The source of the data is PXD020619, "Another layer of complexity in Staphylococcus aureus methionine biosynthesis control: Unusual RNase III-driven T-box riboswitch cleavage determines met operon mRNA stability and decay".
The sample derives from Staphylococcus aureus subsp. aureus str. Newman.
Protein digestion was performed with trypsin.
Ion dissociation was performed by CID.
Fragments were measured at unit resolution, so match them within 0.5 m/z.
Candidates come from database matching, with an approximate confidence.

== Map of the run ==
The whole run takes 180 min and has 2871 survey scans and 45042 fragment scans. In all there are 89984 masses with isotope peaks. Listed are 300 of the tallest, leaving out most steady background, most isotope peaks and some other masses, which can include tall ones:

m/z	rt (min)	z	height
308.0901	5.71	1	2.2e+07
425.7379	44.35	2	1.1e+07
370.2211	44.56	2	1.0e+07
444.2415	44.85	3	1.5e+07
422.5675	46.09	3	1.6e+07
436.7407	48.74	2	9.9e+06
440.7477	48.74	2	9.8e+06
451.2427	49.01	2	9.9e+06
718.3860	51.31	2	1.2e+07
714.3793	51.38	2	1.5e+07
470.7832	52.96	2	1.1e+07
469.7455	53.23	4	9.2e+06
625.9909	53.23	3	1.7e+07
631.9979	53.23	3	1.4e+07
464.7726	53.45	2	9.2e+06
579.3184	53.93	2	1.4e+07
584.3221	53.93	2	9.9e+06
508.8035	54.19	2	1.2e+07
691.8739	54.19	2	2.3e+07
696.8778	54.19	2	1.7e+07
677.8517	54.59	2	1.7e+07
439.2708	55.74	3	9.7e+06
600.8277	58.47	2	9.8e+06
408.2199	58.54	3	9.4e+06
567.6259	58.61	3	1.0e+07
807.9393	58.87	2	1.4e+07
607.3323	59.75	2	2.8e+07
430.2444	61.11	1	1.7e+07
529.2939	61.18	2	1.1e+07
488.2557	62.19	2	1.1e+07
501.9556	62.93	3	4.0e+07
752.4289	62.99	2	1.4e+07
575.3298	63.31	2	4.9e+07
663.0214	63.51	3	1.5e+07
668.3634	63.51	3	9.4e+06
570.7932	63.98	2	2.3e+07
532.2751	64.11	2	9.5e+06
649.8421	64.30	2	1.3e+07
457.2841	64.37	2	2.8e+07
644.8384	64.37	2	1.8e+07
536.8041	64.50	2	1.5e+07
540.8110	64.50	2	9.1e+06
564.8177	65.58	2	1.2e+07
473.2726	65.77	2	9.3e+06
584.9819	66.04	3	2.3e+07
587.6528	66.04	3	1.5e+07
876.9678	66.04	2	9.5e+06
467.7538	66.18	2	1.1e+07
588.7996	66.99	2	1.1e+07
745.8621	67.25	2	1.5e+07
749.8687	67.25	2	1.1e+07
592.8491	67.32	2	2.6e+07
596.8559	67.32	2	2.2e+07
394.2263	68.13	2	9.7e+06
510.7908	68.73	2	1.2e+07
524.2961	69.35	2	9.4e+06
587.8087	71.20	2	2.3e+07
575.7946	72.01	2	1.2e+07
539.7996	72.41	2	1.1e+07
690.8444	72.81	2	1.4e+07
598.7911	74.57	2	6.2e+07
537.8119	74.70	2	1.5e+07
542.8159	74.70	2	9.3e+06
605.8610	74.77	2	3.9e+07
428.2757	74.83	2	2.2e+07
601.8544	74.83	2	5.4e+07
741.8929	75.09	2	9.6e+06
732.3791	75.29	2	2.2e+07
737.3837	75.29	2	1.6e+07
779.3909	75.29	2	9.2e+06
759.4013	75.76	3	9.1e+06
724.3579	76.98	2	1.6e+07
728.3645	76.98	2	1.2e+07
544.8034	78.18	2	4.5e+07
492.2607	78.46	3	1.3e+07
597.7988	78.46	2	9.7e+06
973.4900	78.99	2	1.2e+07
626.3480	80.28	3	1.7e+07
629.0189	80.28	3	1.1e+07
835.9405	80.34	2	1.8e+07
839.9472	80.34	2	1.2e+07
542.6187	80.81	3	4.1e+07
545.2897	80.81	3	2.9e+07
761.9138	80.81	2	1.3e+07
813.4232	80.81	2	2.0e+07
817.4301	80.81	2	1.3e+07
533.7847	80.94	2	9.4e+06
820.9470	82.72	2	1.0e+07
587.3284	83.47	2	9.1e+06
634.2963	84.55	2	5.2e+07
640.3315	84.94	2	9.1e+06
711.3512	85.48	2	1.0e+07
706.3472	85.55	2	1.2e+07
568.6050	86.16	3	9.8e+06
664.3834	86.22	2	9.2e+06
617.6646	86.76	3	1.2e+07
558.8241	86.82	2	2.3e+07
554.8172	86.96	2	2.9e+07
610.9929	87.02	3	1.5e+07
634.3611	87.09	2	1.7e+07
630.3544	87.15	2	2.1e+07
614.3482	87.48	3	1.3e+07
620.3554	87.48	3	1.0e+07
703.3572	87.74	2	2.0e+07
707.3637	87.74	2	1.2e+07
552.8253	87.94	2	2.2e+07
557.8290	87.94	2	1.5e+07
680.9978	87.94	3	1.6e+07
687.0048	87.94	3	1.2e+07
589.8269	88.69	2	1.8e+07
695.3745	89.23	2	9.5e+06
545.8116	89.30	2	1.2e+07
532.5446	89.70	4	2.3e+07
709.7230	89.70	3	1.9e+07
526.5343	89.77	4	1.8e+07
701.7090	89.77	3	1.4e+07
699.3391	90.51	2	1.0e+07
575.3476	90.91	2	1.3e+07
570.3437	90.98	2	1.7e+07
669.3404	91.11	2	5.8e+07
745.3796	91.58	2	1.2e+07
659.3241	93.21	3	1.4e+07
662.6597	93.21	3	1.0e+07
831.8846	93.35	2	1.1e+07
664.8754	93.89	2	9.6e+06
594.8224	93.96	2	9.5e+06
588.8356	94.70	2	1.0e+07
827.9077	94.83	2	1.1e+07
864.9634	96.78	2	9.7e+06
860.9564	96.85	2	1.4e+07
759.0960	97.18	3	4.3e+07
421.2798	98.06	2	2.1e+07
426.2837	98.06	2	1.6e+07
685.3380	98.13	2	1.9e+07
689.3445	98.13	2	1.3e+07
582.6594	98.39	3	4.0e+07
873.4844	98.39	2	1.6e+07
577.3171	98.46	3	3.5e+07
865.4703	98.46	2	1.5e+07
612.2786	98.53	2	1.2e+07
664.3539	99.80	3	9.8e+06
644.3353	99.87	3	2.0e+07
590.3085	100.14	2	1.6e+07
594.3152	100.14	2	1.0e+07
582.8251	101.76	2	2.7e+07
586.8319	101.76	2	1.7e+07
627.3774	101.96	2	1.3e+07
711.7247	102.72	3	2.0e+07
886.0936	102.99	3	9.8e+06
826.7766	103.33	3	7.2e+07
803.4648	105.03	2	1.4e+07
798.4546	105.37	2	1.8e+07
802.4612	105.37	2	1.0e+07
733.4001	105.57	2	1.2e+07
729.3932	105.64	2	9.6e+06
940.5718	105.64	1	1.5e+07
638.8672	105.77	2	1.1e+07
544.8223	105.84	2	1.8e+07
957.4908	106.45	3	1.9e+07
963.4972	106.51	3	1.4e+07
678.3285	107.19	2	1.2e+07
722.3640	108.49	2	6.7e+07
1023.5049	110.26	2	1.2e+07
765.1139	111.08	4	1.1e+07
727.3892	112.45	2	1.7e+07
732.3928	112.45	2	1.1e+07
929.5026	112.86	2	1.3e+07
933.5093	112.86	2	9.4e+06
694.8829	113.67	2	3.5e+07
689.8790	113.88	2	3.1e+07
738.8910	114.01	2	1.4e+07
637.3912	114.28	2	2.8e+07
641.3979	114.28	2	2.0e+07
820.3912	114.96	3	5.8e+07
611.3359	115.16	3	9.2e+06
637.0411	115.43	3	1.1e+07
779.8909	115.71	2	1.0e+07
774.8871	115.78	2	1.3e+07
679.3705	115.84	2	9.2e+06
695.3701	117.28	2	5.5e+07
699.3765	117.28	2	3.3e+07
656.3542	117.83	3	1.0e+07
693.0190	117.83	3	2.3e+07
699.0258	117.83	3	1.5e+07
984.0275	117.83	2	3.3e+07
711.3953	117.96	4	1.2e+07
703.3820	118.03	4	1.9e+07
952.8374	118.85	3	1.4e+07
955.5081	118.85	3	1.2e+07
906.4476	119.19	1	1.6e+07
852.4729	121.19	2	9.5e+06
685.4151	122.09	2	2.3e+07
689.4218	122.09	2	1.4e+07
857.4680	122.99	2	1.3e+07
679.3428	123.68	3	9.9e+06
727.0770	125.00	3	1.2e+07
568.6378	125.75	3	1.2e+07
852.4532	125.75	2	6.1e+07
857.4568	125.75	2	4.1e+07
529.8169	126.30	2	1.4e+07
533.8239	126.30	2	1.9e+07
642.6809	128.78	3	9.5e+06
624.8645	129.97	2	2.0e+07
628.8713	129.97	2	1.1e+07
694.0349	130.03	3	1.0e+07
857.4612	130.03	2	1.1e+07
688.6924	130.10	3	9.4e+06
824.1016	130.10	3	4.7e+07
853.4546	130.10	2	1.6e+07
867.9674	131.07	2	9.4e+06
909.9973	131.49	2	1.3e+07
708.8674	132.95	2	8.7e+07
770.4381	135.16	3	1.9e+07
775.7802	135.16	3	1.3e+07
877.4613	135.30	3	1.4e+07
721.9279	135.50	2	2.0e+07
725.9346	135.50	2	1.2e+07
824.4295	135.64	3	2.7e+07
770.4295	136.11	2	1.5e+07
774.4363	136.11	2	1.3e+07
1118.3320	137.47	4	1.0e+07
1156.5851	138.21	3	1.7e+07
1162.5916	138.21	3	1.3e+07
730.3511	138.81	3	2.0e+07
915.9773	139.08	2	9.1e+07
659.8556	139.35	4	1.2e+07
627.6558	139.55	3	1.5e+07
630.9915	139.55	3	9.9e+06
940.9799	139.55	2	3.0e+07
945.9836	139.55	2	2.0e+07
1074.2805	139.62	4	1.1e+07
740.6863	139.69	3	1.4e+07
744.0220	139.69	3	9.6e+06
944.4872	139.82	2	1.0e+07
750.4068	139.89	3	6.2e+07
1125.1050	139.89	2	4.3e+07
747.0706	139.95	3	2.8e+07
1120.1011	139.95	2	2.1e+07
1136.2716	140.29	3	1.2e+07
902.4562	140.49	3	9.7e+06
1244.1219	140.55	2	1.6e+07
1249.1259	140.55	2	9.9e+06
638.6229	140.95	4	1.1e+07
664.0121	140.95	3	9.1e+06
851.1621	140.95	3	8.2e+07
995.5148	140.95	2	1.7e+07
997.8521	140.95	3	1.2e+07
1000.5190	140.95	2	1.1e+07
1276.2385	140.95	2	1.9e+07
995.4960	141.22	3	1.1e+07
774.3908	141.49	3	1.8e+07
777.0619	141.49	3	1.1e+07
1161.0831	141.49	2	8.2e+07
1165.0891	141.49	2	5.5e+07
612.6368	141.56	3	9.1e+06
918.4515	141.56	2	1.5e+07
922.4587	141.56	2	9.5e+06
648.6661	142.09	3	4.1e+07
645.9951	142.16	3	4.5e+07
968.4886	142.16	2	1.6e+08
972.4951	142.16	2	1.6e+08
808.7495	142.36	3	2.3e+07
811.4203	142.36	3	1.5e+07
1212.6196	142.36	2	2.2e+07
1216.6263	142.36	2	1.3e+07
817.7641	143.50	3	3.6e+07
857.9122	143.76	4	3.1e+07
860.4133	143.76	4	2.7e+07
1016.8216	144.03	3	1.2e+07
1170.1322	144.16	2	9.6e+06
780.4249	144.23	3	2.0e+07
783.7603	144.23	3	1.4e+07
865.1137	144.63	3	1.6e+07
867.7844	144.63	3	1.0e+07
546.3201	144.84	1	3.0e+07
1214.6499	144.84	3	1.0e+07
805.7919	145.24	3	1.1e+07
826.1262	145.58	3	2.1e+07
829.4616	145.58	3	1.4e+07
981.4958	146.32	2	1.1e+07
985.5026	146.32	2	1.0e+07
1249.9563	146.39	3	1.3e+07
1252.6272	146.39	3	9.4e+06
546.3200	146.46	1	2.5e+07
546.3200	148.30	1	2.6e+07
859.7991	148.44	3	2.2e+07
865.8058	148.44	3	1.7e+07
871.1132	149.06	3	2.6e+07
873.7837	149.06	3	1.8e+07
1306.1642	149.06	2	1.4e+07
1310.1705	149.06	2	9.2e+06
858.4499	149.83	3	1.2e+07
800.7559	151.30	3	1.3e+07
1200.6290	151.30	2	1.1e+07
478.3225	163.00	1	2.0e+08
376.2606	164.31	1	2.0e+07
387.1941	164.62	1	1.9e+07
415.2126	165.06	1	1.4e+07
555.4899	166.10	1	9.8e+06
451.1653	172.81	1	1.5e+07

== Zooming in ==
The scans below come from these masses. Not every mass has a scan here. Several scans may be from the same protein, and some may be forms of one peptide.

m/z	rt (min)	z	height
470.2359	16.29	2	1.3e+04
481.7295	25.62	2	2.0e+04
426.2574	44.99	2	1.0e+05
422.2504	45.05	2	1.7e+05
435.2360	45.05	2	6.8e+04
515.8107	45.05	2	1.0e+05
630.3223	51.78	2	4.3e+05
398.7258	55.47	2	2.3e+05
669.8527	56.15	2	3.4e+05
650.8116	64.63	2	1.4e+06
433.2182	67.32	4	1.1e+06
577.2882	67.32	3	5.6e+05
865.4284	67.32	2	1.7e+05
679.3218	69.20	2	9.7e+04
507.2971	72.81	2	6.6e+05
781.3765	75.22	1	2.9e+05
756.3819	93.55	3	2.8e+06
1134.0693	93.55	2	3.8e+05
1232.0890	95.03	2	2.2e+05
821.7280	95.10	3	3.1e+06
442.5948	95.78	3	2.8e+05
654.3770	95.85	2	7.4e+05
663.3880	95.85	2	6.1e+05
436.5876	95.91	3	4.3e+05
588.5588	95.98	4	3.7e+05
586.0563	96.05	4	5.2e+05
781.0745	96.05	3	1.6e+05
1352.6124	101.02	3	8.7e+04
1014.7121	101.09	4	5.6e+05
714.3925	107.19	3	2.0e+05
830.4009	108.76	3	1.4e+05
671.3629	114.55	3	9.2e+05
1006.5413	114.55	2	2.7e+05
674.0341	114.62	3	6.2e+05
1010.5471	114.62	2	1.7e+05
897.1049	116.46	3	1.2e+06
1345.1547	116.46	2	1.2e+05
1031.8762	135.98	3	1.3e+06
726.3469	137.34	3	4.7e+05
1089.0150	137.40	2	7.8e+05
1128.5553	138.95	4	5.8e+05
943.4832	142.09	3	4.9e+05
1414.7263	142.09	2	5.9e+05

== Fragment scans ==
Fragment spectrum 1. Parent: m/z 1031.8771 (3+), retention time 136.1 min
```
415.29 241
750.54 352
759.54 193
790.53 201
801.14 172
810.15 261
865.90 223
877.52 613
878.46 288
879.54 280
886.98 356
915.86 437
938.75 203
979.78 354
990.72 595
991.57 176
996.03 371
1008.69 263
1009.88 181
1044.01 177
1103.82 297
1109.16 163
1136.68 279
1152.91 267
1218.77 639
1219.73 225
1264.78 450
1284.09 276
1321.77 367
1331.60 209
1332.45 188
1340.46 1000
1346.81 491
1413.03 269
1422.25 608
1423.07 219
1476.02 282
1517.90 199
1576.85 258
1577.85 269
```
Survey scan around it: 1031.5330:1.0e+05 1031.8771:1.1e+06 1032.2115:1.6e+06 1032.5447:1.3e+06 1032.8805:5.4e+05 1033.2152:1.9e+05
Marked peaks:
mz,ion
415.29,y3
790.53,y6
877.52,y7
990.72,y8
1103.82,y9
1218.77,y10
1346.81,y11
1476.02,y12
1576.85,y13
886.98,y15++
915.86,y16++
979.78,y17++
750.54,b6
1008.69,b8
1136.68,b9
1264.78,b10
1321.77,b11
1517.90,b13
759.54,b13++
810.15,b14++
938.75,b16++
996.03,b17++
1109.16,b19++
1152.91,b20++
1284.09,b22++
1340.46,b23++
801.14,b14-H2O++
1413.03,b24-H2O++
878.46,y7 isotope
1009.88,b8 isotope
1219.73,y10 isotope
1577.85,y13 isotope
Proposed peptide: VR(+10)ELLEEEQQGPVTEQDIISYVLYPK(+8) (secure)
Protein: Pyruvate carboxylase (pycA, A0A0H3JRU9)

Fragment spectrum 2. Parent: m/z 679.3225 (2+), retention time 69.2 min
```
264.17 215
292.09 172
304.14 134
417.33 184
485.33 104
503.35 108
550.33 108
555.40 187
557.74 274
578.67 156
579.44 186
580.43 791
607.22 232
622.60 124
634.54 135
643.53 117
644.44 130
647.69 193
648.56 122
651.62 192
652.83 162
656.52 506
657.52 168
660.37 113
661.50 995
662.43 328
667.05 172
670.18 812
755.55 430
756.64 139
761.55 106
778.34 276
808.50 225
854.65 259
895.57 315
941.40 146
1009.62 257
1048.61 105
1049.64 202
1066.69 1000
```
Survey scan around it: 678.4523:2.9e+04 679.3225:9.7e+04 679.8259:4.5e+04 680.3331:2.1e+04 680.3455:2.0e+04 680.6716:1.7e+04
Marked peaks:
mz,ion
304.14,y2
417.33,y3
580.43,y4
808.50,y6
895.57,y7
1009.62,y8
1066.69,y9
292.09,b2
550.33,b5
778.34,b7
941.40,b8
1048.61,y9-H2O
264.17,a2
670.18,precursor-H2O++
Proposed peptide: (cam)-SFGNSEVYIER (uncertain)
Protein: Pyruvate carboxylase (pycA, A0A0H3JRU9), if the peptide is right

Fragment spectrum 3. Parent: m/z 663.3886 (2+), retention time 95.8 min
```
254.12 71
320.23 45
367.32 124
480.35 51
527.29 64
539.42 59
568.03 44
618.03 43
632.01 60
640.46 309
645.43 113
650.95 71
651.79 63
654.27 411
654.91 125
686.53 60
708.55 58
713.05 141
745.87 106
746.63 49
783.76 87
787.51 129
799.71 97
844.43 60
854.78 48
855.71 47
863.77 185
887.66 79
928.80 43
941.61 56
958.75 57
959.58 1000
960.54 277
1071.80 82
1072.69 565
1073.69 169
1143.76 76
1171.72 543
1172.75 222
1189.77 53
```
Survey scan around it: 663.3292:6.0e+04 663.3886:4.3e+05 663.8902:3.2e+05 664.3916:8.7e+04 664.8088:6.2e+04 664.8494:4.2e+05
Marked peaks:
mz,ion
254.12,y2
367.32,y3
539.42,y5
686.53,y6
799.71,y7
527.29,b4
640.46,b5
787.51,b6
844.43,b7
959.58,b8
480.35,b8++
1072.69,b9
1171.72,b10
941.61,b8-H2O
1143.76,a10
654.27,precursor-H2O++
960.54,b8 isotope
1073.69,b9 isotope
1172.75,b10 isotope
Proposed peptide: R(+10)VNFLFGDIVK(+8) (probable) or R(+10)VNFLFGDLVK(+8) (outside chance)
Protein: Pyruvate carboxylase (pycA, A0A0H3JRU9)

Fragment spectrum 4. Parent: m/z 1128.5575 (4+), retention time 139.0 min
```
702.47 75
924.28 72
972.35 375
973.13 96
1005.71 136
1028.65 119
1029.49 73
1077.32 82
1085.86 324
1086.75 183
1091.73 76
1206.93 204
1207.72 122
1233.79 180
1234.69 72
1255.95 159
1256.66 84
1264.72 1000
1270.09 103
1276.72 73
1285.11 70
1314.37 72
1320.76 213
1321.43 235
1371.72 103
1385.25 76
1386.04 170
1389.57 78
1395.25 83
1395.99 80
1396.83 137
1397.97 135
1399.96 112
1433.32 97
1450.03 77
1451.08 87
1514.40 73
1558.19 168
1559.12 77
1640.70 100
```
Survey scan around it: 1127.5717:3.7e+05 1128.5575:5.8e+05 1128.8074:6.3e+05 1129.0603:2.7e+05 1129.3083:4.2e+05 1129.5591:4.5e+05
Marked peaks:
mz,ion
702.47,y6
972.35,y16++
1028.65,y17++
1085.86,y18++
1206.93,y20++
1320.76,y22++
1385.25,y23++
924.28,y23+++
1450.03,y24++
1514.40,y25++
1558.19,y26++
1314.37,y33+++
1005.71,b10
1233.79,b12
1396.83,b13
1285.11,b23++
1234.69,b12 isotope
1397.97,b13 isotope
Proposed peptide: SVQALANHAIDLYSEEEIDELNIYYSHYVSVLENKPTSR picked at isotope +1 (favoured) or SVQALANHAIDLYSEEEIDELN(deam)IYYSHYVSVLENKPTSR (outside chance)
Protein: ATP synthase gamma chain (atpG, A6QIU8)

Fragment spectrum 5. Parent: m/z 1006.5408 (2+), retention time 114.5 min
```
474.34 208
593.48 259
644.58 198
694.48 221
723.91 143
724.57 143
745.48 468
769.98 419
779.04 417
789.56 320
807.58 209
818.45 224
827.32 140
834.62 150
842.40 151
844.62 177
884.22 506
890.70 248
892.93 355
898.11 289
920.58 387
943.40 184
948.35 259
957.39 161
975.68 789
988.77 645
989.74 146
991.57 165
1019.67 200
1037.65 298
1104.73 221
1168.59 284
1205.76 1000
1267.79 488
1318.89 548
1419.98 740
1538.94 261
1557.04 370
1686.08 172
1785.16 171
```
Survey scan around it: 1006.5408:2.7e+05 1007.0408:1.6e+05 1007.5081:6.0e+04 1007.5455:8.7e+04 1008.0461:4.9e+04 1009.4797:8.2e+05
Marked peaks:
mz,ion
474.34,y4
644.58,y6
745.48,y7
844.62,y8
975.68,y9
1104.73,y10
1205.76,y11
1318.89,y12
1419.98,y13
1557.04,y14
779.04,y14++
1686.08,y15
1785.16,y16
892.93,y16++
957.39,y17++
593.48,b5
694.48,b6
807.58,b7
1037.65,b9
1168.59,b10
1267.79,b11
1538.94,b14
834.62,y15-H2O++
948.35,y17-H2O++
789.56,b7-H2O
890.70,b8-H2O
1019.67,b9-H2O
884.22,b16++ or y16-H2O++
Proposed peptide: VQVEHTITEMVTGIDIVK (secure)
Protein: Pyruvate carboxylase (pycA, A0A0H3JRU9)

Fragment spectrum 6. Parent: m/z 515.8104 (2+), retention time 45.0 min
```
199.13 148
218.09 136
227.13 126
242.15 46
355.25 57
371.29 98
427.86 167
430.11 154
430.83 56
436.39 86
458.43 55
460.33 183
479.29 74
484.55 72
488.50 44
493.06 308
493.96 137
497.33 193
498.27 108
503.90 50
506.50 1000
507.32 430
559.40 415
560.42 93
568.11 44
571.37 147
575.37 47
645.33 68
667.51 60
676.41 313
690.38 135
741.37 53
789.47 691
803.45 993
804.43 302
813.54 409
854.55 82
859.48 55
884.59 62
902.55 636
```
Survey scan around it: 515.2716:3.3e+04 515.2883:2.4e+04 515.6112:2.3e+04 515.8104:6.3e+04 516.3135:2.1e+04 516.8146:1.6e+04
Marked peaks:
mz,ion
218.09,y2
460.33,y4
575.37,y5
676.41,y6
789.47,y7
902.55,y8
242.15,b2
355.25,b3
571.37,b5
813.54,b7
667.51,b6-NH3
506.50,precursor-H2O++
Proposed peptide: KLITDIEAK (secure)
Protein: ATP synthase gamma chain (atpG, A6QIU8)

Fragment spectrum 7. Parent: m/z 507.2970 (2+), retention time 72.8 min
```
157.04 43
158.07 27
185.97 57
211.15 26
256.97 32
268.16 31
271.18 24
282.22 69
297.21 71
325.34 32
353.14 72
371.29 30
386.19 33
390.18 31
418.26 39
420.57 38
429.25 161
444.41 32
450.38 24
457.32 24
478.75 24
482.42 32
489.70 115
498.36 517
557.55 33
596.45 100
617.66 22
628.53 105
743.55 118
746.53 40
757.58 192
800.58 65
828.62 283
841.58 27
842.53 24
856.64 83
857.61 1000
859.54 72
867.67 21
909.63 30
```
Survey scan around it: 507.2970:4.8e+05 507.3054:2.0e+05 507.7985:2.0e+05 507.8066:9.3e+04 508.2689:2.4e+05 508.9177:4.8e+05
Marked peaks:
mz,ion
268.16,y2
482.42,y4
596.45,y5
743.55,y6
800.58,y7
857.61,y8
429.25,y8++
157.04,b2
271.18,b4
418.26,b5
746.53,b8
859.54,b9
841.58,b9-H2O
498.36,precursor-H2O++
Proposed peptide: GVGGFNTILK(+8) (secure)
Protein: Enoyl-[acyl-carrier-protein] reductase [NADPH] (NWMN_0881, A0A0H3K7V7)

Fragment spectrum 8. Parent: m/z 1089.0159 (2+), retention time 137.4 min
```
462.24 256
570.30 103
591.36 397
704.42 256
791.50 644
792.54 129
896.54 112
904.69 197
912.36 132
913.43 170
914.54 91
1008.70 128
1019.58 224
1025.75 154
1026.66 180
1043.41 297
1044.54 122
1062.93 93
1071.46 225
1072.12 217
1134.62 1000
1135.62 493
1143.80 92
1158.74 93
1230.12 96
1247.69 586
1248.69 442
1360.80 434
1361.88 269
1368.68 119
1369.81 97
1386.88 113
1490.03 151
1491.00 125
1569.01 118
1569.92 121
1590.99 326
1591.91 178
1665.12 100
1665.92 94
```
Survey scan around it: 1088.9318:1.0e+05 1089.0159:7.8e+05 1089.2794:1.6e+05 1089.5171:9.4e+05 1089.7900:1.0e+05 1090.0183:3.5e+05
Marked peaks:
mz,ion
462.24,y3
591.36,y4
704.42,y5
791.50,y6
904.69,y7
1019.58,y8
1134.62,y9
1247.69,y10
1360.80,y11
1590.99,y13
1158.74,b11
570.30,b6-NH3
913.43,b9-NH3
1368.68,b13-H2O
792.54,y6 isotope
914.54,b9-NH3 isotope
1135.62,y9 isotope
1248.69,y10 isotope
1361.88,y11 isotope
1369.81,b13-H2O isotope
1591.91,y13 isotope
Proposed peptide: NATDNATELIDDLSLEYNR(+10) (secure)
Protein: ATP synthase gamma chain (atpG, A6QIU8)

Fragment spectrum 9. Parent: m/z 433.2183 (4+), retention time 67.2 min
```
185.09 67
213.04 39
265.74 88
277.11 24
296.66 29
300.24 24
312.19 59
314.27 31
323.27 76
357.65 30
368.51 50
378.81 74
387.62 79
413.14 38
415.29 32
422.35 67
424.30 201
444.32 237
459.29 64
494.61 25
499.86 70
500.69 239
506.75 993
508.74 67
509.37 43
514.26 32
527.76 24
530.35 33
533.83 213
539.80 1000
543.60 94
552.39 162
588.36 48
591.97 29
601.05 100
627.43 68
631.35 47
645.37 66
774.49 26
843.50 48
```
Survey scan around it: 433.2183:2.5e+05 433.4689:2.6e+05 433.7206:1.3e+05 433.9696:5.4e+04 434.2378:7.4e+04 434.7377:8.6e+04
Marked peaks:
mz,ion
312.19,y2
459.29,y3
530.35,y4
265.74,y4++
645.37,y5
323.27,y5++
774.49,y6
444.32,y7++
508.74,y8++
552.39,y9++
506.75,y12+++
539.80,y13+++
843.50,b7
422.35,b7++
601.05,b10++
500.69,y12-H2O+++ or y8-NH3++
543.60,b9++ or y9-H2O++
Proposed peptide: IVREESELEDAFHR (secure)
Protein: Pyruvate carboxylase (pycA, A0A0H3JRU9)

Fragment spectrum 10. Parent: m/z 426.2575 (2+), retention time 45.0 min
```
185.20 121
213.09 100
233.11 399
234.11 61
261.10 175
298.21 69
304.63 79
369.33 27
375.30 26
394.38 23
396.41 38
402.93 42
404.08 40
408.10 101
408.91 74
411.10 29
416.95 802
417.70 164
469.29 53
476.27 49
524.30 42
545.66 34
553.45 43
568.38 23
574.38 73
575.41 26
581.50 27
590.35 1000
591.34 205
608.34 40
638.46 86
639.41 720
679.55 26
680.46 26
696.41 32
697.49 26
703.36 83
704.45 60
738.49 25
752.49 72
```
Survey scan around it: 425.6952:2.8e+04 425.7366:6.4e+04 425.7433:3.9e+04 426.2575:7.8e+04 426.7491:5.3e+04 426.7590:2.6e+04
Marked peaks:
mz,ion
396.41,y4
524.30,y5
639.41,y6
752.49,y7
213.09,b2
608.34,b6-H2O
680.46,b7-NH3
185.20,a2
416.95,precursor-H2O++
Proposed peptide: VLDQLGAK(+8) (secure)
Protein: Enoyl-[acyl-carrier-protein] reductase [NADPH] (NWMN_0881, A0A0H3K7V7)

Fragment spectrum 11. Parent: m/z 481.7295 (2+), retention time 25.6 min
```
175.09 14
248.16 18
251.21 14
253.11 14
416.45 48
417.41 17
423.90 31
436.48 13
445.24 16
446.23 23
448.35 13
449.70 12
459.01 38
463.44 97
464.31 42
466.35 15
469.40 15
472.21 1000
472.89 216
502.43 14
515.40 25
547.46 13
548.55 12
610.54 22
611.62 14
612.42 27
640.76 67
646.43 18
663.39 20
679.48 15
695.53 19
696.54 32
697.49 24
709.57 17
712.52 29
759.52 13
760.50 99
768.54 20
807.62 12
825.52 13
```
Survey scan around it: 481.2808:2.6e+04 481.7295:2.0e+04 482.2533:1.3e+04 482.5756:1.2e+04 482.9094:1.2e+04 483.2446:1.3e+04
Marked peaks:
mz,ion
416.45,y4
515.40,y5
760.50,y7
446.23,y8++
472.89,precursor-H2O++
417.41,y4 isotope
Proposed peptide: AMNMVSSSK(+8) (favoured)
Protein: ATP synthase gamma chain (atpG, A6QIU8), if the peptide is right

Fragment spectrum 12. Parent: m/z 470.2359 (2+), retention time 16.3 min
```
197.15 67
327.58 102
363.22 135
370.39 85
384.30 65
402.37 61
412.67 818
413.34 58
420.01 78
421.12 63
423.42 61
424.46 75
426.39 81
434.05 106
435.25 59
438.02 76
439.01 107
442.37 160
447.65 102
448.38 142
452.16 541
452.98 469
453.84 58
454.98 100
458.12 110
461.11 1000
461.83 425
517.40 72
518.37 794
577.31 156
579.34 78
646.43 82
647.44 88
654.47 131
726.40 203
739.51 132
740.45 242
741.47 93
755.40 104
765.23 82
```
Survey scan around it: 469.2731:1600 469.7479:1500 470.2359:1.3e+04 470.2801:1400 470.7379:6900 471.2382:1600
Marked peaks:
mz,ion
363.22,y3
579.34,y5
726.40,y6
448.38,b4
577.31,b5
765.23,b7
197.15,b2-NH3
461.11,precursor-H2O++
Proposed peptide: GRFSETSR (secure)
Protein: Enoyl-[acyl-carrier-protein] reductase [NADPH] (NWMN_0881, A0A0H3K7V7)

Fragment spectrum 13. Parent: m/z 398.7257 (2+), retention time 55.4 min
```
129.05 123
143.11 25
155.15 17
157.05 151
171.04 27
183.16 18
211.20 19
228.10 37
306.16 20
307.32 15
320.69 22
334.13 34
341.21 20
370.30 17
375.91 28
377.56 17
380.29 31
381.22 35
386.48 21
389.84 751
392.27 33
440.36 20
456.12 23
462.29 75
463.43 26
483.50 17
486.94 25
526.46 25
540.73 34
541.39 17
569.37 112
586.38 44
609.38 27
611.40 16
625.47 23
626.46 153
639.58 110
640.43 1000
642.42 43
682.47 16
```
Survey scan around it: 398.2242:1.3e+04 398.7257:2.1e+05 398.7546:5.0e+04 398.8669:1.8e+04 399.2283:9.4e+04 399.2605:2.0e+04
Marked peaks:
mz,ion
155.15,y1
440.36,y3
569.37,y4
640.43,y5
320.69,y5++
157.05,b2
228.10,b3
642.42,b6
129.05,a2
389.84,precursor-H2O++
Proposed peptide: GVAEWVK(+8) (secure)
Protein: Pyruvate carboxylase (pycA, A0A0H3JRU9)

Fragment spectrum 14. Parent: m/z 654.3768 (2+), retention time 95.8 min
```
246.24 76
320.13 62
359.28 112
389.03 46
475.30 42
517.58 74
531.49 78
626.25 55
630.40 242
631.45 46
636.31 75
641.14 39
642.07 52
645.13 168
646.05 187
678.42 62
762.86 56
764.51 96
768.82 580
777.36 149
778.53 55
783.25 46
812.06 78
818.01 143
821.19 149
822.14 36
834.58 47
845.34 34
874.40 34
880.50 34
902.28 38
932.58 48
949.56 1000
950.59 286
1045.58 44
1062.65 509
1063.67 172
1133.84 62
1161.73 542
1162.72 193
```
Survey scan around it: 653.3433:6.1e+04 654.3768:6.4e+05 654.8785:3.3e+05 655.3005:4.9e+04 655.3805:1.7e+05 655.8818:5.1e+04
Marked peaks:
mz,ion
246.24,y2
359.28,y3
531.49,y5
678.42,y6
630.40,b5
777.36,b6
834.58,b7
949.56,b8
475.30,b8++
1062.65,b9
1161.73,b10
932.58,b8-NH3
1045.58,b9-NH3
645.13,precursor-H2O++
631.45,b5 isotope
778.53,b6 isotope
950.59,b8 isotope
1063.67,b9 isotope
1162.72,b10 isotope
Proposed peptide: RVNFLFGDIVK (probable) or RVNFLFGDLVK (outside chance)
Protein: Pyruvate carboxylase (pycA, A0A0H3JRU9)

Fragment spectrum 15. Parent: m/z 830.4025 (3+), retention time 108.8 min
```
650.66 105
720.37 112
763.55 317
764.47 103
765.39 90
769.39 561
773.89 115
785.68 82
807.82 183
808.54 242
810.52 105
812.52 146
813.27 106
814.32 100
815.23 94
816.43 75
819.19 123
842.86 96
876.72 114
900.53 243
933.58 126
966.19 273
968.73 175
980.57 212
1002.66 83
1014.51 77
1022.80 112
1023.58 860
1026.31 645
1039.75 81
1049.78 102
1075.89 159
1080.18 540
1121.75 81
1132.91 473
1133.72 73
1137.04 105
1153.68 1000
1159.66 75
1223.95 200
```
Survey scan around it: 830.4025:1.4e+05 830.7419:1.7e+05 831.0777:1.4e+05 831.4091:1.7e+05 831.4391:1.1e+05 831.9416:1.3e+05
Marked peaks:
mz,ion
980.57,y8
807.82,y14++
876.72,y15++
968.73,y17++
1026.31,y18++
1075.89,y19++
1132.91,y20++
720.37,b7-H2O
Proposed peptide: (+26)-QANVDAIHPGYGFLSENEQFAR (uncertain)
Protein: Pyruvate carboxylase (pycA, A0A0H3JRU9), if the peptide is right

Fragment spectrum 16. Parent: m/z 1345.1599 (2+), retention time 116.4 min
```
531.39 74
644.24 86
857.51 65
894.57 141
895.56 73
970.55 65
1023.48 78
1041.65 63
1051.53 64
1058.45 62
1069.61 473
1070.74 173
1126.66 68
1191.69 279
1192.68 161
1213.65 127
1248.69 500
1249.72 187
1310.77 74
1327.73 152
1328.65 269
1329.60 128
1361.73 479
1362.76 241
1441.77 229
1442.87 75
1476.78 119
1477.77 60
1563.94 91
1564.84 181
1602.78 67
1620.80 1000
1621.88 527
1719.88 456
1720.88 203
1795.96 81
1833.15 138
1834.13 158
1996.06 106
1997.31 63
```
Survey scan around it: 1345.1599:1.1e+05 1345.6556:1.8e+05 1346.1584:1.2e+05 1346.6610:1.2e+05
Marked peaks:
mz,ion
531.39,y4
644.24,y5
894.57,y7
1023.48,y8
1191.69,y10
1248.69,y11
1361.73,y12
1476.78,y13
1563.94,y14
1620.80,y15
1719.88,y16
1833.15,y17
1996.06,y18
857.51,b7
970.55,b8
1069.61,b9
1126.66,b10
1213.65,b11
1328.65,b12
1441.77,b13
1795.96,b17
1602.78,y15-H2O
1051.53,b9-H2O
1310.77,b12-H2O
1041.65,a9
895.56,y7 isotope
1070.74,b9 isotope
1192.68,y10 isotope
1249.72,y11 isotope
1329.60,b12 isotope
1362.76,y12 isotope
1442.87,b13 isotope
1477.77,y13 isotope
1621.88,y15 isotope
1720.88,y16 isotope
1834.13,y17 isotope
Proposed peptide: YKADESYLVGSDLGPAESYLNIER (secure)
Protein: Pyruvate carboxylase (pycA, A0A0H3JRU9)

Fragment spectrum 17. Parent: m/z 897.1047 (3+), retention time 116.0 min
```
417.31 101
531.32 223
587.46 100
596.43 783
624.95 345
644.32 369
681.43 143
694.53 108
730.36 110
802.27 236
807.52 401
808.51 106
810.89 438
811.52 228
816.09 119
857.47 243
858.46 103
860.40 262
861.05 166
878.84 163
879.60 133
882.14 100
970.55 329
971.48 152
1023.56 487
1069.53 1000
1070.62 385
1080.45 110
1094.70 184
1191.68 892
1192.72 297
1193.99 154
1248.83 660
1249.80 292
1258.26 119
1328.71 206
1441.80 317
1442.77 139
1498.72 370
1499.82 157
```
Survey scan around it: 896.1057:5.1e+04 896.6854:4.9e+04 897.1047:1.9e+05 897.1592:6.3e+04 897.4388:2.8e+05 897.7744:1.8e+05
The same neutral mass as scan 16, in a different charge state and at about the same time. Recurring here: that scan's b9, b12, b13, y4, y5, y8, y10 and y11.
Marked peaks:
mz,ion
417.31,y3
531.32,y4
644.32,y5
807.52,y6
1023.56,y8
1094.70,y9
1191.68,y10
596.43,y10++
1248.83,y11
624.95,y11++
681.43,y12++
810.89,y15++
860.40,y16++
694.53,b6
857.47,b7
970.55,b8
1069.53,b9
1328.71,b12
1441.80,b13
1498.72,b14
1080.45,b20++
1193.99,b22++
1258.26,b23++
808.51,y6 isotope
858.46,b7 isotope
971.48,b8 isotope
1070.62,b9 isotope
1192.72,y10 isotope
1249.80,y11 isotope
1442.77,b13 isotope
1499.82,b14 isotope
Proposed peptide: YKADESYLVGSDLGPAESYLNIER (secure)
Protein: Pyruvate carboxylase (pycA, A0A0H3JRU9)

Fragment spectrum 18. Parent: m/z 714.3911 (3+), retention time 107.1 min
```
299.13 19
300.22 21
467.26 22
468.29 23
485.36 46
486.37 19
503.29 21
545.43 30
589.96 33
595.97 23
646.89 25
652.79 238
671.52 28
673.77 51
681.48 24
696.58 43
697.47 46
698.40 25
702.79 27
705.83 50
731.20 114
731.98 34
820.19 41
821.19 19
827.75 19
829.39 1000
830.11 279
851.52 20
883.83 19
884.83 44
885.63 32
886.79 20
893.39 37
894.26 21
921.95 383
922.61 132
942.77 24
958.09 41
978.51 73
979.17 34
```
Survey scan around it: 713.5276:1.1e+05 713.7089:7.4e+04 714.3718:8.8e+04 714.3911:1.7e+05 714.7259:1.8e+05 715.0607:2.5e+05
Marked peaks:
mz,ion
671.52,y6
731.20,y13++
829.39,y15++
921.95,y17++
652.79,y18+++
300.22,b3
485.36,b5
681.48,b7
467.26,b5-H2O
468.29,b5-NH3
486.37,b5 isotope
Proposed peptide: GEIGQPVN(deam)GFNKDLQAVILK (uncertain) or GEIGQPVNGFN(deam)KDLQAVILK (outside chance)
Protein: Pyruvate carboxylase (pycA, A0A0H3JRU9), if the peptide is right

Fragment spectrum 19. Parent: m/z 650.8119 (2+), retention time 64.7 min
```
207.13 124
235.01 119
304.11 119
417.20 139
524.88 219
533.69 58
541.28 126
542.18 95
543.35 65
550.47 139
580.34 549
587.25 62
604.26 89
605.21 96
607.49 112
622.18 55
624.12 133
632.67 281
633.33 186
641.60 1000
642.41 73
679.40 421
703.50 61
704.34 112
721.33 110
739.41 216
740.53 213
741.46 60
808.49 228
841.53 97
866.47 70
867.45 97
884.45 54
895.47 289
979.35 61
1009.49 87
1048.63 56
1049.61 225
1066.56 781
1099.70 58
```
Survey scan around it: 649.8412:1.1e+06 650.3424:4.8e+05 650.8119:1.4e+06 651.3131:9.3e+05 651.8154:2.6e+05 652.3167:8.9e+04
Marked peaks:
mz,ion
304.11,y2
417.20,y3
580.34,y4
679.40,y5
808.49,y6
895.47,y7
1009.49,y8
1066.56,y9
533.69,y9++
607.49,y10++
235.01,b2
622.18,b6
721.33,b7
884.45,b8
1048.63,y9-H2O
524.88,y9-H2O++
604.26,b6-H2O
605.21,b6-NH3
703.50,b7-H2O
704.34,b7-NH3
866.47,b8-H2O
867.45,b8-NH3
979.35,b9-H2O
207.13,a2
641.60,precursor-H2O++
Proposed peptide: SFGNSEVYIER (secure)
Protein: Pyruvate carboxylase (pycA, A0A0H3JRU9)

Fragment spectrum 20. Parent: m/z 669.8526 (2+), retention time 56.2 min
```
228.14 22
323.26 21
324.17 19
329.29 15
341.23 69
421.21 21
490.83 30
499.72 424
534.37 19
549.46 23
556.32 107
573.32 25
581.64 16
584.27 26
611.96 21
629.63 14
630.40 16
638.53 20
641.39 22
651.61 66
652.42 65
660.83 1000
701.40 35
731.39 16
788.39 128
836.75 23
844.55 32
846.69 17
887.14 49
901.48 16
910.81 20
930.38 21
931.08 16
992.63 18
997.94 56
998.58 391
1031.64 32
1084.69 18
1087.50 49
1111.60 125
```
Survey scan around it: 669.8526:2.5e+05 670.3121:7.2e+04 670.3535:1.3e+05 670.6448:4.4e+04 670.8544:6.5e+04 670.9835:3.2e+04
Marked peaks:
mz,ion
329.29,y3
573.32,y5
701.40,y6
788.39,y7
998.58,y9
499.72,y9++
1111.60,y10
228.14,b2
341.23,b3
638.53,b6
490.83,y9-H2O++
323.26,b3-H2O
421.21,b4-NH3
534.37,b5-NH3
556.32,y10++ or y5-NH3
660.83,precursor-H2O++
Proposed peptide: QVLPLSQEDSSK(+8) (secure)
Protein: ATP synthase gamma chain (atpG, A6QIU8)

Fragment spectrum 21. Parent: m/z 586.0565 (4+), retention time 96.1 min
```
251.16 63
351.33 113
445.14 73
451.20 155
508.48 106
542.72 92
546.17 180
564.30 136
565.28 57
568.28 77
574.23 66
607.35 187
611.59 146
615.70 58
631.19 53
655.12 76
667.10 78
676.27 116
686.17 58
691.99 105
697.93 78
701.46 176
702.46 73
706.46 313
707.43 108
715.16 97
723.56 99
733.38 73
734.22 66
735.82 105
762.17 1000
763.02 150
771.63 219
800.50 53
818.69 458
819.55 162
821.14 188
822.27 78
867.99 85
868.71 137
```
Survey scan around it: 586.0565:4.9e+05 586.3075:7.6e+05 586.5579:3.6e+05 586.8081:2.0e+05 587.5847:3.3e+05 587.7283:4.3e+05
Marked peaks:
mz,ion
451.20,y3
564.30,y4
701.46,y5
351.33,y5++
800.50,y6
611.59,y10++
676.27,y11++
733.38,y12++
762.17,y13++
508.48,y13+++
818.69,y14++
546.17,y14+++
867.99,y15++
735.82,y19+++
251.16,b2
607.35,b5
706.46,b6
715.16,b13++
771.63,b14++
821.14,b15++
565.28,y4 isotope
702.46,y5 isotope
707.43,b6 isotope
Proposed peptide: HIEVQVIGDEHGNIVHLFER (secure)
Protein: Pyruvate carboxylase (pycA, A0A0H3JRU9)

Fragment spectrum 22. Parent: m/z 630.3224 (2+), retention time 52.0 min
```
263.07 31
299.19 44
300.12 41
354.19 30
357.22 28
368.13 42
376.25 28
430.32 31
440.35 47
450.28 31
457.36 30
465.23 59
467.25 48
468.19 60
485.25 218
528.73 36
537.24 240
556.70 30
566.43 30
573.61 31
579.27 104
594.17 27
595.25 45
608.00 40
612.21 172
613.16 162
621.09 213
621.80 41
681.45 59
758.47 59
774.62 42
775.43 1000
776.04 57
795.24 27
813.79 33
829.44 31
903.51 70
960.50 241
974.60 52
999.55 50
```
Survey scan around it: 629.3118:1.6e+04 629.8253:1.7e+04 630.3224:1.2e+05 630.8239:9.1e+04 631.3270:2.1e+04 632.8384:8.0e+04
Marked peaks:
mz,ion
465.23,y4
579.27,y5
775.43,y7
903.51,y8
960.50,y9
537.24,y10++
357.22,b4
485.25,b5
681.45,b7
999.55,b10
758.47,y7-NH3
467.25,b5-H2O
468.19,b5-NH3
621.09,precursor-H2O++
Proposed peptide: GEIGQPVNGFNK (secure)
Protein: Pyruvate carboxylase (pycA, A0A0H3JRU9)

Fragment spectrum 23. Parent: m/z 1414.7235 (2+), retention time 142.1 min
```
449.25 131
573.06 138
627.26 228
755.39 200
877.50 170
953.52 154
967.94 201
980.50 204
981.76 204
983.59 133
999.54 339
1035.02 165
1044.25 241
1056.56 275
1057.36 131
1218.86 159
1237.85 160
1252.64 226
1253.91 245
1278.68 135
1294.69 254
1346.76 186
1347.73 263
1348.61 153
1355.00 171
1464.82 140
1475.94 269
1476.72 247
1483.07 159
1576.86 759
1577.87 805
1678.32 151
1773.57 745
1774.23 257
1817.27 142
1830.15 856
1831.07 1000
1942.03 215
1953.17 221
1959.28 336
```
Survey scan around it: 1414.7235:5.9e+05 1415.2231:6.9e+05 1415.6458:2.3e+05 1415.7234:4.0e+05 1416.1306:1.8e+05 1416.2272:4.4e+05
Against scan 1, the neutral mass is about 265.18 Da lighter. Shared peaks include scan 1's y7, y10, y11, y12 and y13. Moved by the same mass: that scan's b10 to 999.54 (b8 here), b11 to 1056.56 (b9 here), b13 to 1252.64 (b11 here).
Marked peaks:
mz,ion
877.50,y7
1218.86,y10
1346.76,y11
1475.94,y12
1576.86,y13
1830.15,y16
999.54,b8
1056.56,b9
1252.64,b11
1464.82,b13-H2O
1057.36,b9 isotope
1577.87,y13 isotope
1831.07,y16 isotope
Proposed peptide: ELLEEEQQGPVTEQDIISYVLYPK(+8) (probable)
Protein: Pyruvate carboxylase (pycA, A0A0H3JRU9)

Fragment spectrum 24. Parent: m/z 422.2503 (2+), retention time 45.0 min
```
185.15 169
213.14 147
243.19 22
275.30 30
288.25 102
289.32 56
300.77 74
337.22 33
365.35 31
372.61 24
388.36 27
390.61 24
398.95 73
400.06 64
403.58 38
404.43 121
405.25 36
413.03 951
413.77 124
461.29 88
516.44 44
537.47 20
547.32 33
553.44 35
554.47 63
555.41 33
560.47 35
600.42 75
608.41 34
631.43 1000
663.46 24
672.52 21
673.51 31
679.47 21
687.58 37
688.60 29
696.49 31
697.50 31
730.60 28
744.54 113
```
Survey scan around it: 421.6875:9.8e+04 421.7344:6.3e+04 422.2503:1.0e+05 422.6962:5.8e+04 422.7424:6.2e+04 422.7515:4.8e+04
Against scan 10, the neutral mass is about 8.01 Da lighter. Shared peaks include that scan's b2. Shifted by that mass: that scan's y4 to 388.36, y5 to 516.44, y6 to 631.43, y7 to 744.54.
Marked peaks:
mz,ion
275.30,y3
388.36,y4
516.44,y5
631.43,y6
744.54,y7
213.14,b2
608.41,b6-H2O
679.47,b7-H2O
185.15,a2
413.03,precursor-H2O++
Proposed peptide: VLDQLGAK (secure)
Protein: Enoyl-[acyl-carrier-protein] reductase [NADPH] (NWMN_0881, A0A0H3K7V7)

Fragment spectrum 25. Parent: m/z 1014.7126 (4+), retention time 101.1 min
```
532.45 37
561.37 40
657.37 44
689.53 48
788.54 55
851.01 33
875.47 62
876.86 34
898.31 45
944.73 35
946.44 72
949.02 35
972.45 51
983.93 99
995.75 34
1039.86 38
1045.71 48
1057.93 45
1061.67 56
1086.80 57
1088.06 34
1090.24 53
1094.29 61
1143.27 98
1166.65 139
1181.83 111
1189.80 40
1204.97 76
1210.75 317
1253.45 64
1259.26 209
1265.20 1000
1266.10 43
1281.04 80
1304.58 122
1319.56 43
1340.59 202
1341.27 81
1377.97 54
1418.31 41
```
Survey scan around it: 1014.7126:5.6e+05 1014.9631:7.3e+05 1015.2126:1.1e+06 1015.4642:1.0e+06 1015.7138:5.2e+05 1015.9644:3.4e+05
Marked peaks:
mz,ion
561.37,y5
788.54,y7
875.47,y8
1166.65,y10
1377.97,y13
1418.31,y25++
983.93,y26+++
1143.27,y30+++
657.37,y6-NH3
Proposed peptide: TYYSDFESDIKSPNTEIYQHEMPGGQYSNLSQQAK (probable)
Protein: Pyruvate carboxylase (pycA, A0A0H3JRU9)

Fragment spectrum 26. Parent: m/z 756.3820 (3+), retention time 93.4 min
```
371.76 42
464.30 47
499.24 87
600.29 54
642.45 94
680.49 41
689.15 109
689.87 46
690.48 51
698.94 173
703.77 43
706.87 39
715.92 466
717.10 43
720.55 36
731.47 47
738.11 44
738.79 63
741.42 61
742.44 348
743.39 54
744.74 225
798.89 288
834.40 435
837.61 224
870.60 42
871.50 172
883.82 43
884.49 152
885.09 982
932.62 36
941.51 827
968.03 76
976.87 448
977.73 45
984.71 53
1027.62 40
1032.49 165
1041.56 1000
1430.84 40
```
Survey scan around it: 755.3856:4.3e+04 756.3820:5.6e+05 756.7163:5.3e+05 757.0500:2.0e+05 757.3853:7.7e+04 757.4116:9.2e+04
Marked peaks:
mz,ion
742.44,y6
371.76,y6++
871.50,y7
984.71,y8
1430.84,y12
715.92,y12++
798.89,y13++
834.40,y14++
885.09,y15++
941.51,y16++
976.87,y17++
1041.56,y18++
499.24,b5
600.29,b6
837.61,b8
642.45,b12++
698.94,b13++
706.87,y12-H2O++
932.62,y16-H2O++
968.03,y17-H2O++
1032.49,y18-H2O++
689.87,b13-H2O++
743.39,y6 isotope
Proposed peptide: GQEALTAR(+10)PGEYLEPVDFEK(+8) (secure)
Protein: Pyruvate carboxylase (pycA, A0A0H3JRU9)

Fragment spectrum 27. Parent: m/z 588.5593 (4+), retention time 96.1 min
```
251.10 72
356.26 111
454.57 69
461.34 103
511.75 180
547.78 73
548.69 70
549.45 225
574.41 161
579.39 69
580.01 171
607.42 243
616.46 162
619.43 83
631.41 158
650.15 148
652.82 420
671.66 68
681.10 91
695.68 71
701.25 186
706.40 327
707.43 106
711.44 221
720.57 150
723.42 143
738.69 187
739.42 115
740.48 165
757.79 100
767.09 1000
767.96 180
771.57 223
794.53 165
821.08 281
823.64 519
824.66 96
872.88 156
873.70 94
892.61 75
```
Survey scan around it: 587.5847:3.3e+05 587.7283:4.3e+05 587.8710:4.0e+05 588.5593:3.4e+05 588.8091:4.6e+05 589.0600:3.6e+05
Relative to scan 21, the neutral mass is about 10.01 Da heavier. Recurring here: scan 21's b2, b5, b6, b14++ and b15++. Moved by the same mass, divided by the ion's charge: scan 21's y3 to 461.34, y4 to 574.41, y5 to 711.44, y5++ to 356.26, y10++ to 616.46.
Marked peaks:
mz,ion
461.34,y3
574.41,y4
711.44,y5
356.26,y5++
616.46,y10++
681.10,y11++
454.57,y11+++
738.69,y12++
767.09,y13++
511.75,y13+++
823.64,y14++
549.45,y14+++
872.88,y15++
701.25,y18+++
251.10,b2
607.42,b5
706.40,b6
771.57,b14++
821.08,b15++
723.42,b19+++
579.39,a5
707.43,b6 isotope
Proposed peptide: HIEVQVIGDEHGNIVHLFER(+10) (secure)
Protein: Pyruvate carboxylase (pycA, A0A0H3JRU9)

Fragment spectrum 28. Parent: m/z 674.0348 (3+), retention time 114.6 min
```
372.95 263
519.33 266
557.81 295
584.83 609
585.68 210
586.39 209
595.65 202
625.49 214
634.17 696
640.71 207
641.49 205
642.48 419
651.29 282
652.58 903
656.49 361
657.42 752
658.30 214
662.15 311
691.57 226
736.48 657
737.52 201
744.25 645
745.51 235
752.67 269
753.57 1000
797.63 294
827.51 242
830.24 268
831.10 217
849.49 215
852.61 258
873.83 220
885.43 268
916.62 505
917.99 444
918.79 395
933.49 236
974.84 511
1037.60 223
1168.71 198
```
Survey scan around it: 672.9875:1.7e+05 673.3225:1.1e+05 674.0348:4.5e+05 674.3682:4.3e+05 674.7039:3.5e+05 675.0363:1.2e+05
Against scan 5, this peptide measures about 8.02 Da heavier. Shared peaks include that scan's b9 and b10. Moved by the same mass: that scan's y6 to 652.58, y7 to 753.57, y8 to 852.61.
Marked peaks:
mz,ion
595.65,y5
652.58,y6
753.57,y7
852.61,y8
1037.60,b9
519.33,b9++
1168.71,b10
584.83,b10++
634.17,b11++
827.51,b15++
933.49,b17++
625.49,b11-H2O++
Proposed peptide: VQVEHTITEMVTGIDIVK(+8) (probable)
Protein: Pyruvate carboxylase (pycA, A0A0H3JRU9)

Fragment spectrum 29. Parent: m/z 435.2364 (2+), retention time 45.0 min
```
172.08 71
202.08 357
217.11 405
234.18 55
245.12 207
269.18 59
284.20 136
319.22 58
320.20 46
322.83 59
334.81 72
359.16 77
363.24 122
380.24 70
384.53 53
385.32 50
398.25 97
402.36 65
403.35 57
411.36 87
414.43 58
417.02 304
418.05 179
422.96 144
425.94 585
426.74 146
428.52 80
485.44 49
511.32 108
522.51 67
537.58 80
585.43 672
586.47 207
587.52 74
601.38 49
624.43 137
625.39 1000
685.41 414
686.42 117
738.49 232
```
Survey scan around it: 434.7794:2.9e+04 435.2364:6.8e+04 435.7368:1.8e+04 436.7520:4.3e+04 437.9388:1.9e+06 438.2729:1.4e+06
Marked peaks:
mz,ion
269.18,y2
398.25,y3
511.32,y4
625.39,y5
738.49,y6
245.12,b2
359.16,b3
601.38,b5
380.24,y3-H2O
217.11,a2
425.94,precursor-H2O++
Proposed peptide: MLNLENK(+8) (favoured) or MINLENK(+8) (outside chance)
Protein: Enoyl-[acyl-carrier-protein] reductase [NADPH] (NWMN_0881, A0A0H3K7V7)

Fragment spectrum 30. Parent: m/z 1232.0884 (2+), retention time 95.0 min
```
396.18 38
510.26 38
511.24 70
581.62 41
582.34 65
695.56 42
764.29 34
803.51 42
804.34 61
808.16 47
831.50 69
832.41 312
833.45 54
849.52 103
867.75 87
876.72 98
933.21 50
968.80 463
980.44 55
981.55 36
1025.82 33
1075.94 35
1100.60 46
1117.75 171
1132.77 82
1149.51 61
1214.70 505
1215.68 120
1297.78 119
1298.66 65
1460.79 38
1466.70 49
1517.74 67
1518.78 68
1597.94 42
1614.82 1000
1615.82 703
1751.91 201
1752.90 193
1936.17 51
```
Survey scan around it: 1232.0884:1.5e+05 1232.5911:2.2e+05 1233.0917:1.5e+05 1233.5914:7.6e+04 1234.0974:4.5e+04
Marked peaks:
mz,ion
980.44,y8
1297.78,y11
1460.79,y12
1517.74,y13
1614.82,y14
808.16,y14++
1751.91,y15
876.72,y15++
933.21,y16++
1936.17,y17
968.80,y17++
1132.77,y20++
849.52,b8
1597.94,y14-NH3
867.75,y15-H2O++
396.18,b4-NH3
510.26,b5-H2O
511.24,b5-NH3
582.34,b6-NH3
695.56,b7-NH3
831.50,b8-H2O
832.41,b8-NH3
1149.51,b11-NH3
1466.70,b14-NH3
833.45,b8-NH3 isotope
981.55,y8 isotope
1298.66,y11 isotope
1518.78,y13 isotope
1615.82,y14 isotope
1752.90,y15 isotope
Proposed peptide: QANVDAIHPGYGFLSENEQFAR (secure)
Protein: Pyruvate carboxylase (pycA, A0A0H3JRU9)

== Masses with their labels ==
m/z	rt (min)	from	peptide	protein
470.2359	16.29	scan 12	GRFSETSR	Enoyl-[acyl-carrier-protein] reductase [NADPH] (A0A0H3K7V7)
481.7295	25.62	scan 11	AMNMVSSSK(+8) (uncertain)	atpG, if the peptide is right
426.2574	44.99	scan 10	VLDQLGAK(+8)	Enoyl-[acyl-carrier-protein] reductase [NADPH] (A0A0H3K7V7)
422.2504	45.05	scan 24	VLDQLGAK	Enoyl-[acyl-carrier-protein] reductase [NADPH] (A0A0H3K7V7)
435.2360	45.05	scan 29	MLNLENK(+8) (I or L uncertain)	Enoyl-[acyl-carrier-protein] reductase [NADPH] (A0A0H3K7V7)
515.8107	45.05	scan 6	KLITDIEAK	atpG
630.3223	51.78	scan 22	GEIGQPVNGFNK	pycA
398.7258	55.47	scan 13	GVAEWVK(+8)	pycA
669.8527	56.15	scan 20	QVLPLSQEDSSK(+8)	atpG
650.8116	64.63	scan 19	SFGNSEVYIER	pycA
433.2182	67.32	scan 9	IVREESELEDAFHR	pycA
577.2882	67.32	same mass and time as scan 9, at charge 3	IVREESELEDAFHR	pycA
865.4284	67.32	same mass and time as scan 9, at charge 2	IVREESELEDAFHR	pycA
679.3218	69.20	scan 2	(cam)-SFGNSEVYIER (uncertain)	pycA, if the peptide is right
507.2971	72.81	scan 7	GVGGFNTILK(+8)	Enoyl-[acyl-carrier-protein] reductase [NADPH] (A0A0H3K7V7)
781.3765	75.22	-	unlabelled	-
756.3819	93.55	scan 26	GQEALTAR(+10)PGEYLEPVDFEK(+8)	pycA
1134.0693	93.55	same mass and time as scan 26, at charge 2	GQEALTAR(+10)PGEYLEPVDFEK(+8)	pycA
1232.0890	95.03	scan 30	QANVDAIHPGYGFLSENEQFAR	pycA
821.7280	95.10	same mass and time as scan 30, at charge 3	QANVDAIHPGYGFLSENEQFAR	pycA
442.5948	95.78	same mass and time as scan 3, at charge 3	R(+10)VNFLFGDIVK(+8)	pycA
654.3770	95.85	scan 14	RVNFLFGDIVK	pycA
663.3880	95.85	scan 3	R(+10)VNFLFGDIVK(+8)	pycA
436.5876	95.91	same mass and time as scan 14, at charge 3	RVNFLFGDIVK	pycA
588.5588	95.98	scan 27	HIEVQVIGDEHGNIVHLFER(+10)	pycA
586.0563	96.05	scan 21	HIEVQVIGDEHGNIVHLFER	pycA
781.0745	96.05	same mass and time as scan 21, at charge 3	HIEVQVIGDEHGNIVHLFER	pycA
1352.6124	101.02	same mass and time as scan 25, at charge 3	TYYSDFESDIKSPNTEIYQHEMPGGQYSNLSQQAK	pycA
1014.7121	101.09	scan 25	TYYSDFESDIKSPNTEIYQHEMPGGQYSNLSQQAK	pycA
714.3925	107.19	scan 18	GEIGQPVN(deam)GFNKDLQAVILK (uncertain)	pycA, if the peptide is right
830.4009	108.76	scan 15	(+26)-QANVDAIHPGYGFLSENEQFAR (only a guess)	pycA, if the peptide is right
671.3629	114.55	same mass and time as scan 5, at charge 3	VQVEHTITEMVTGIDIVK	pycA
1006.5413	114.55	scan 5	VQVEHTITEMVTGIDIVK	pycA
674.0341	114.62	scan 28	VQVEHTITEMVTGIDIVK(+8)	pycA
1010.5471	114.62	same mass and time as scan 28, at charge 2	VQVEHTITEMVTGIDIVK(+8)	pycA
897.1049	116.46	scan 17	YKADESYLVGSDLGPAESYLNIER	pycA
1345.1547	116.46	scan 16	YKADESYLVGSDLGPAESYLNIER	pycA
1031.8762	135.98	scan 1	VR(+10)ELLEEEQQGPVTEQDIISYVLYPK(+8)	pycA
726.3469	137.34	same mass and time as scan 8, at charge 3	NATDNATELIDDLSLEYNR(+10)	atpG
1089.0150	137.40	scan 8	NATDNATELIDDLSLEYNR(+10)	atpG
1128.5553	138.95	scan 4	SVQALANHAIDLYSEEEIDELNIYYSHYVSVLENKPTSR picked at isotope +1 (modification uncertain)	atpG
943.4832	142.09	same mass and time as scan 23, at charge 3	ELLEEEQQGPVTEQDIISYVLYPK(+8)	pycA
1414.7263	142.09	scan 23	ELLEEEQQGPVTEQDIISYVLYPK(+8)	pycA

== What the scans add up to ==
- Scans 1, 3, 5, 9, 13, 14, 16, 17, 19, 21, 22, 23, 25, 26, 27, 28 and 30: 13 peptides of Pyruvate carboxylase (pycA, A0A0H3JRU9). These scans cover residues 45-68, 75-96, 173-186, 194-204, 211-230, 295-312, 522-528, 813-847, 864-874, 918-929 and 938-983 of its 1150 residues. Scans 2, 15 and 18 may belong here too.
- Scans 4, 6, 8 and 20: 4 peptides of ATP synthase gamma chain (atpG, A6QIU8). These scans cover residues 98-106, 148-198 and 249-267 of its 288 residues. Scan 11 may belong here too.
- Scans 7, 10, 12, 24 and 29: 4 peptides of Enoyl-[acyl-carrier-protein] reductase [NADPH] (NWMN_0881, A0A0H3K7V7). These scans cover residues 1-7, 27-34, 104-111 and 200-209 of its 256 residues.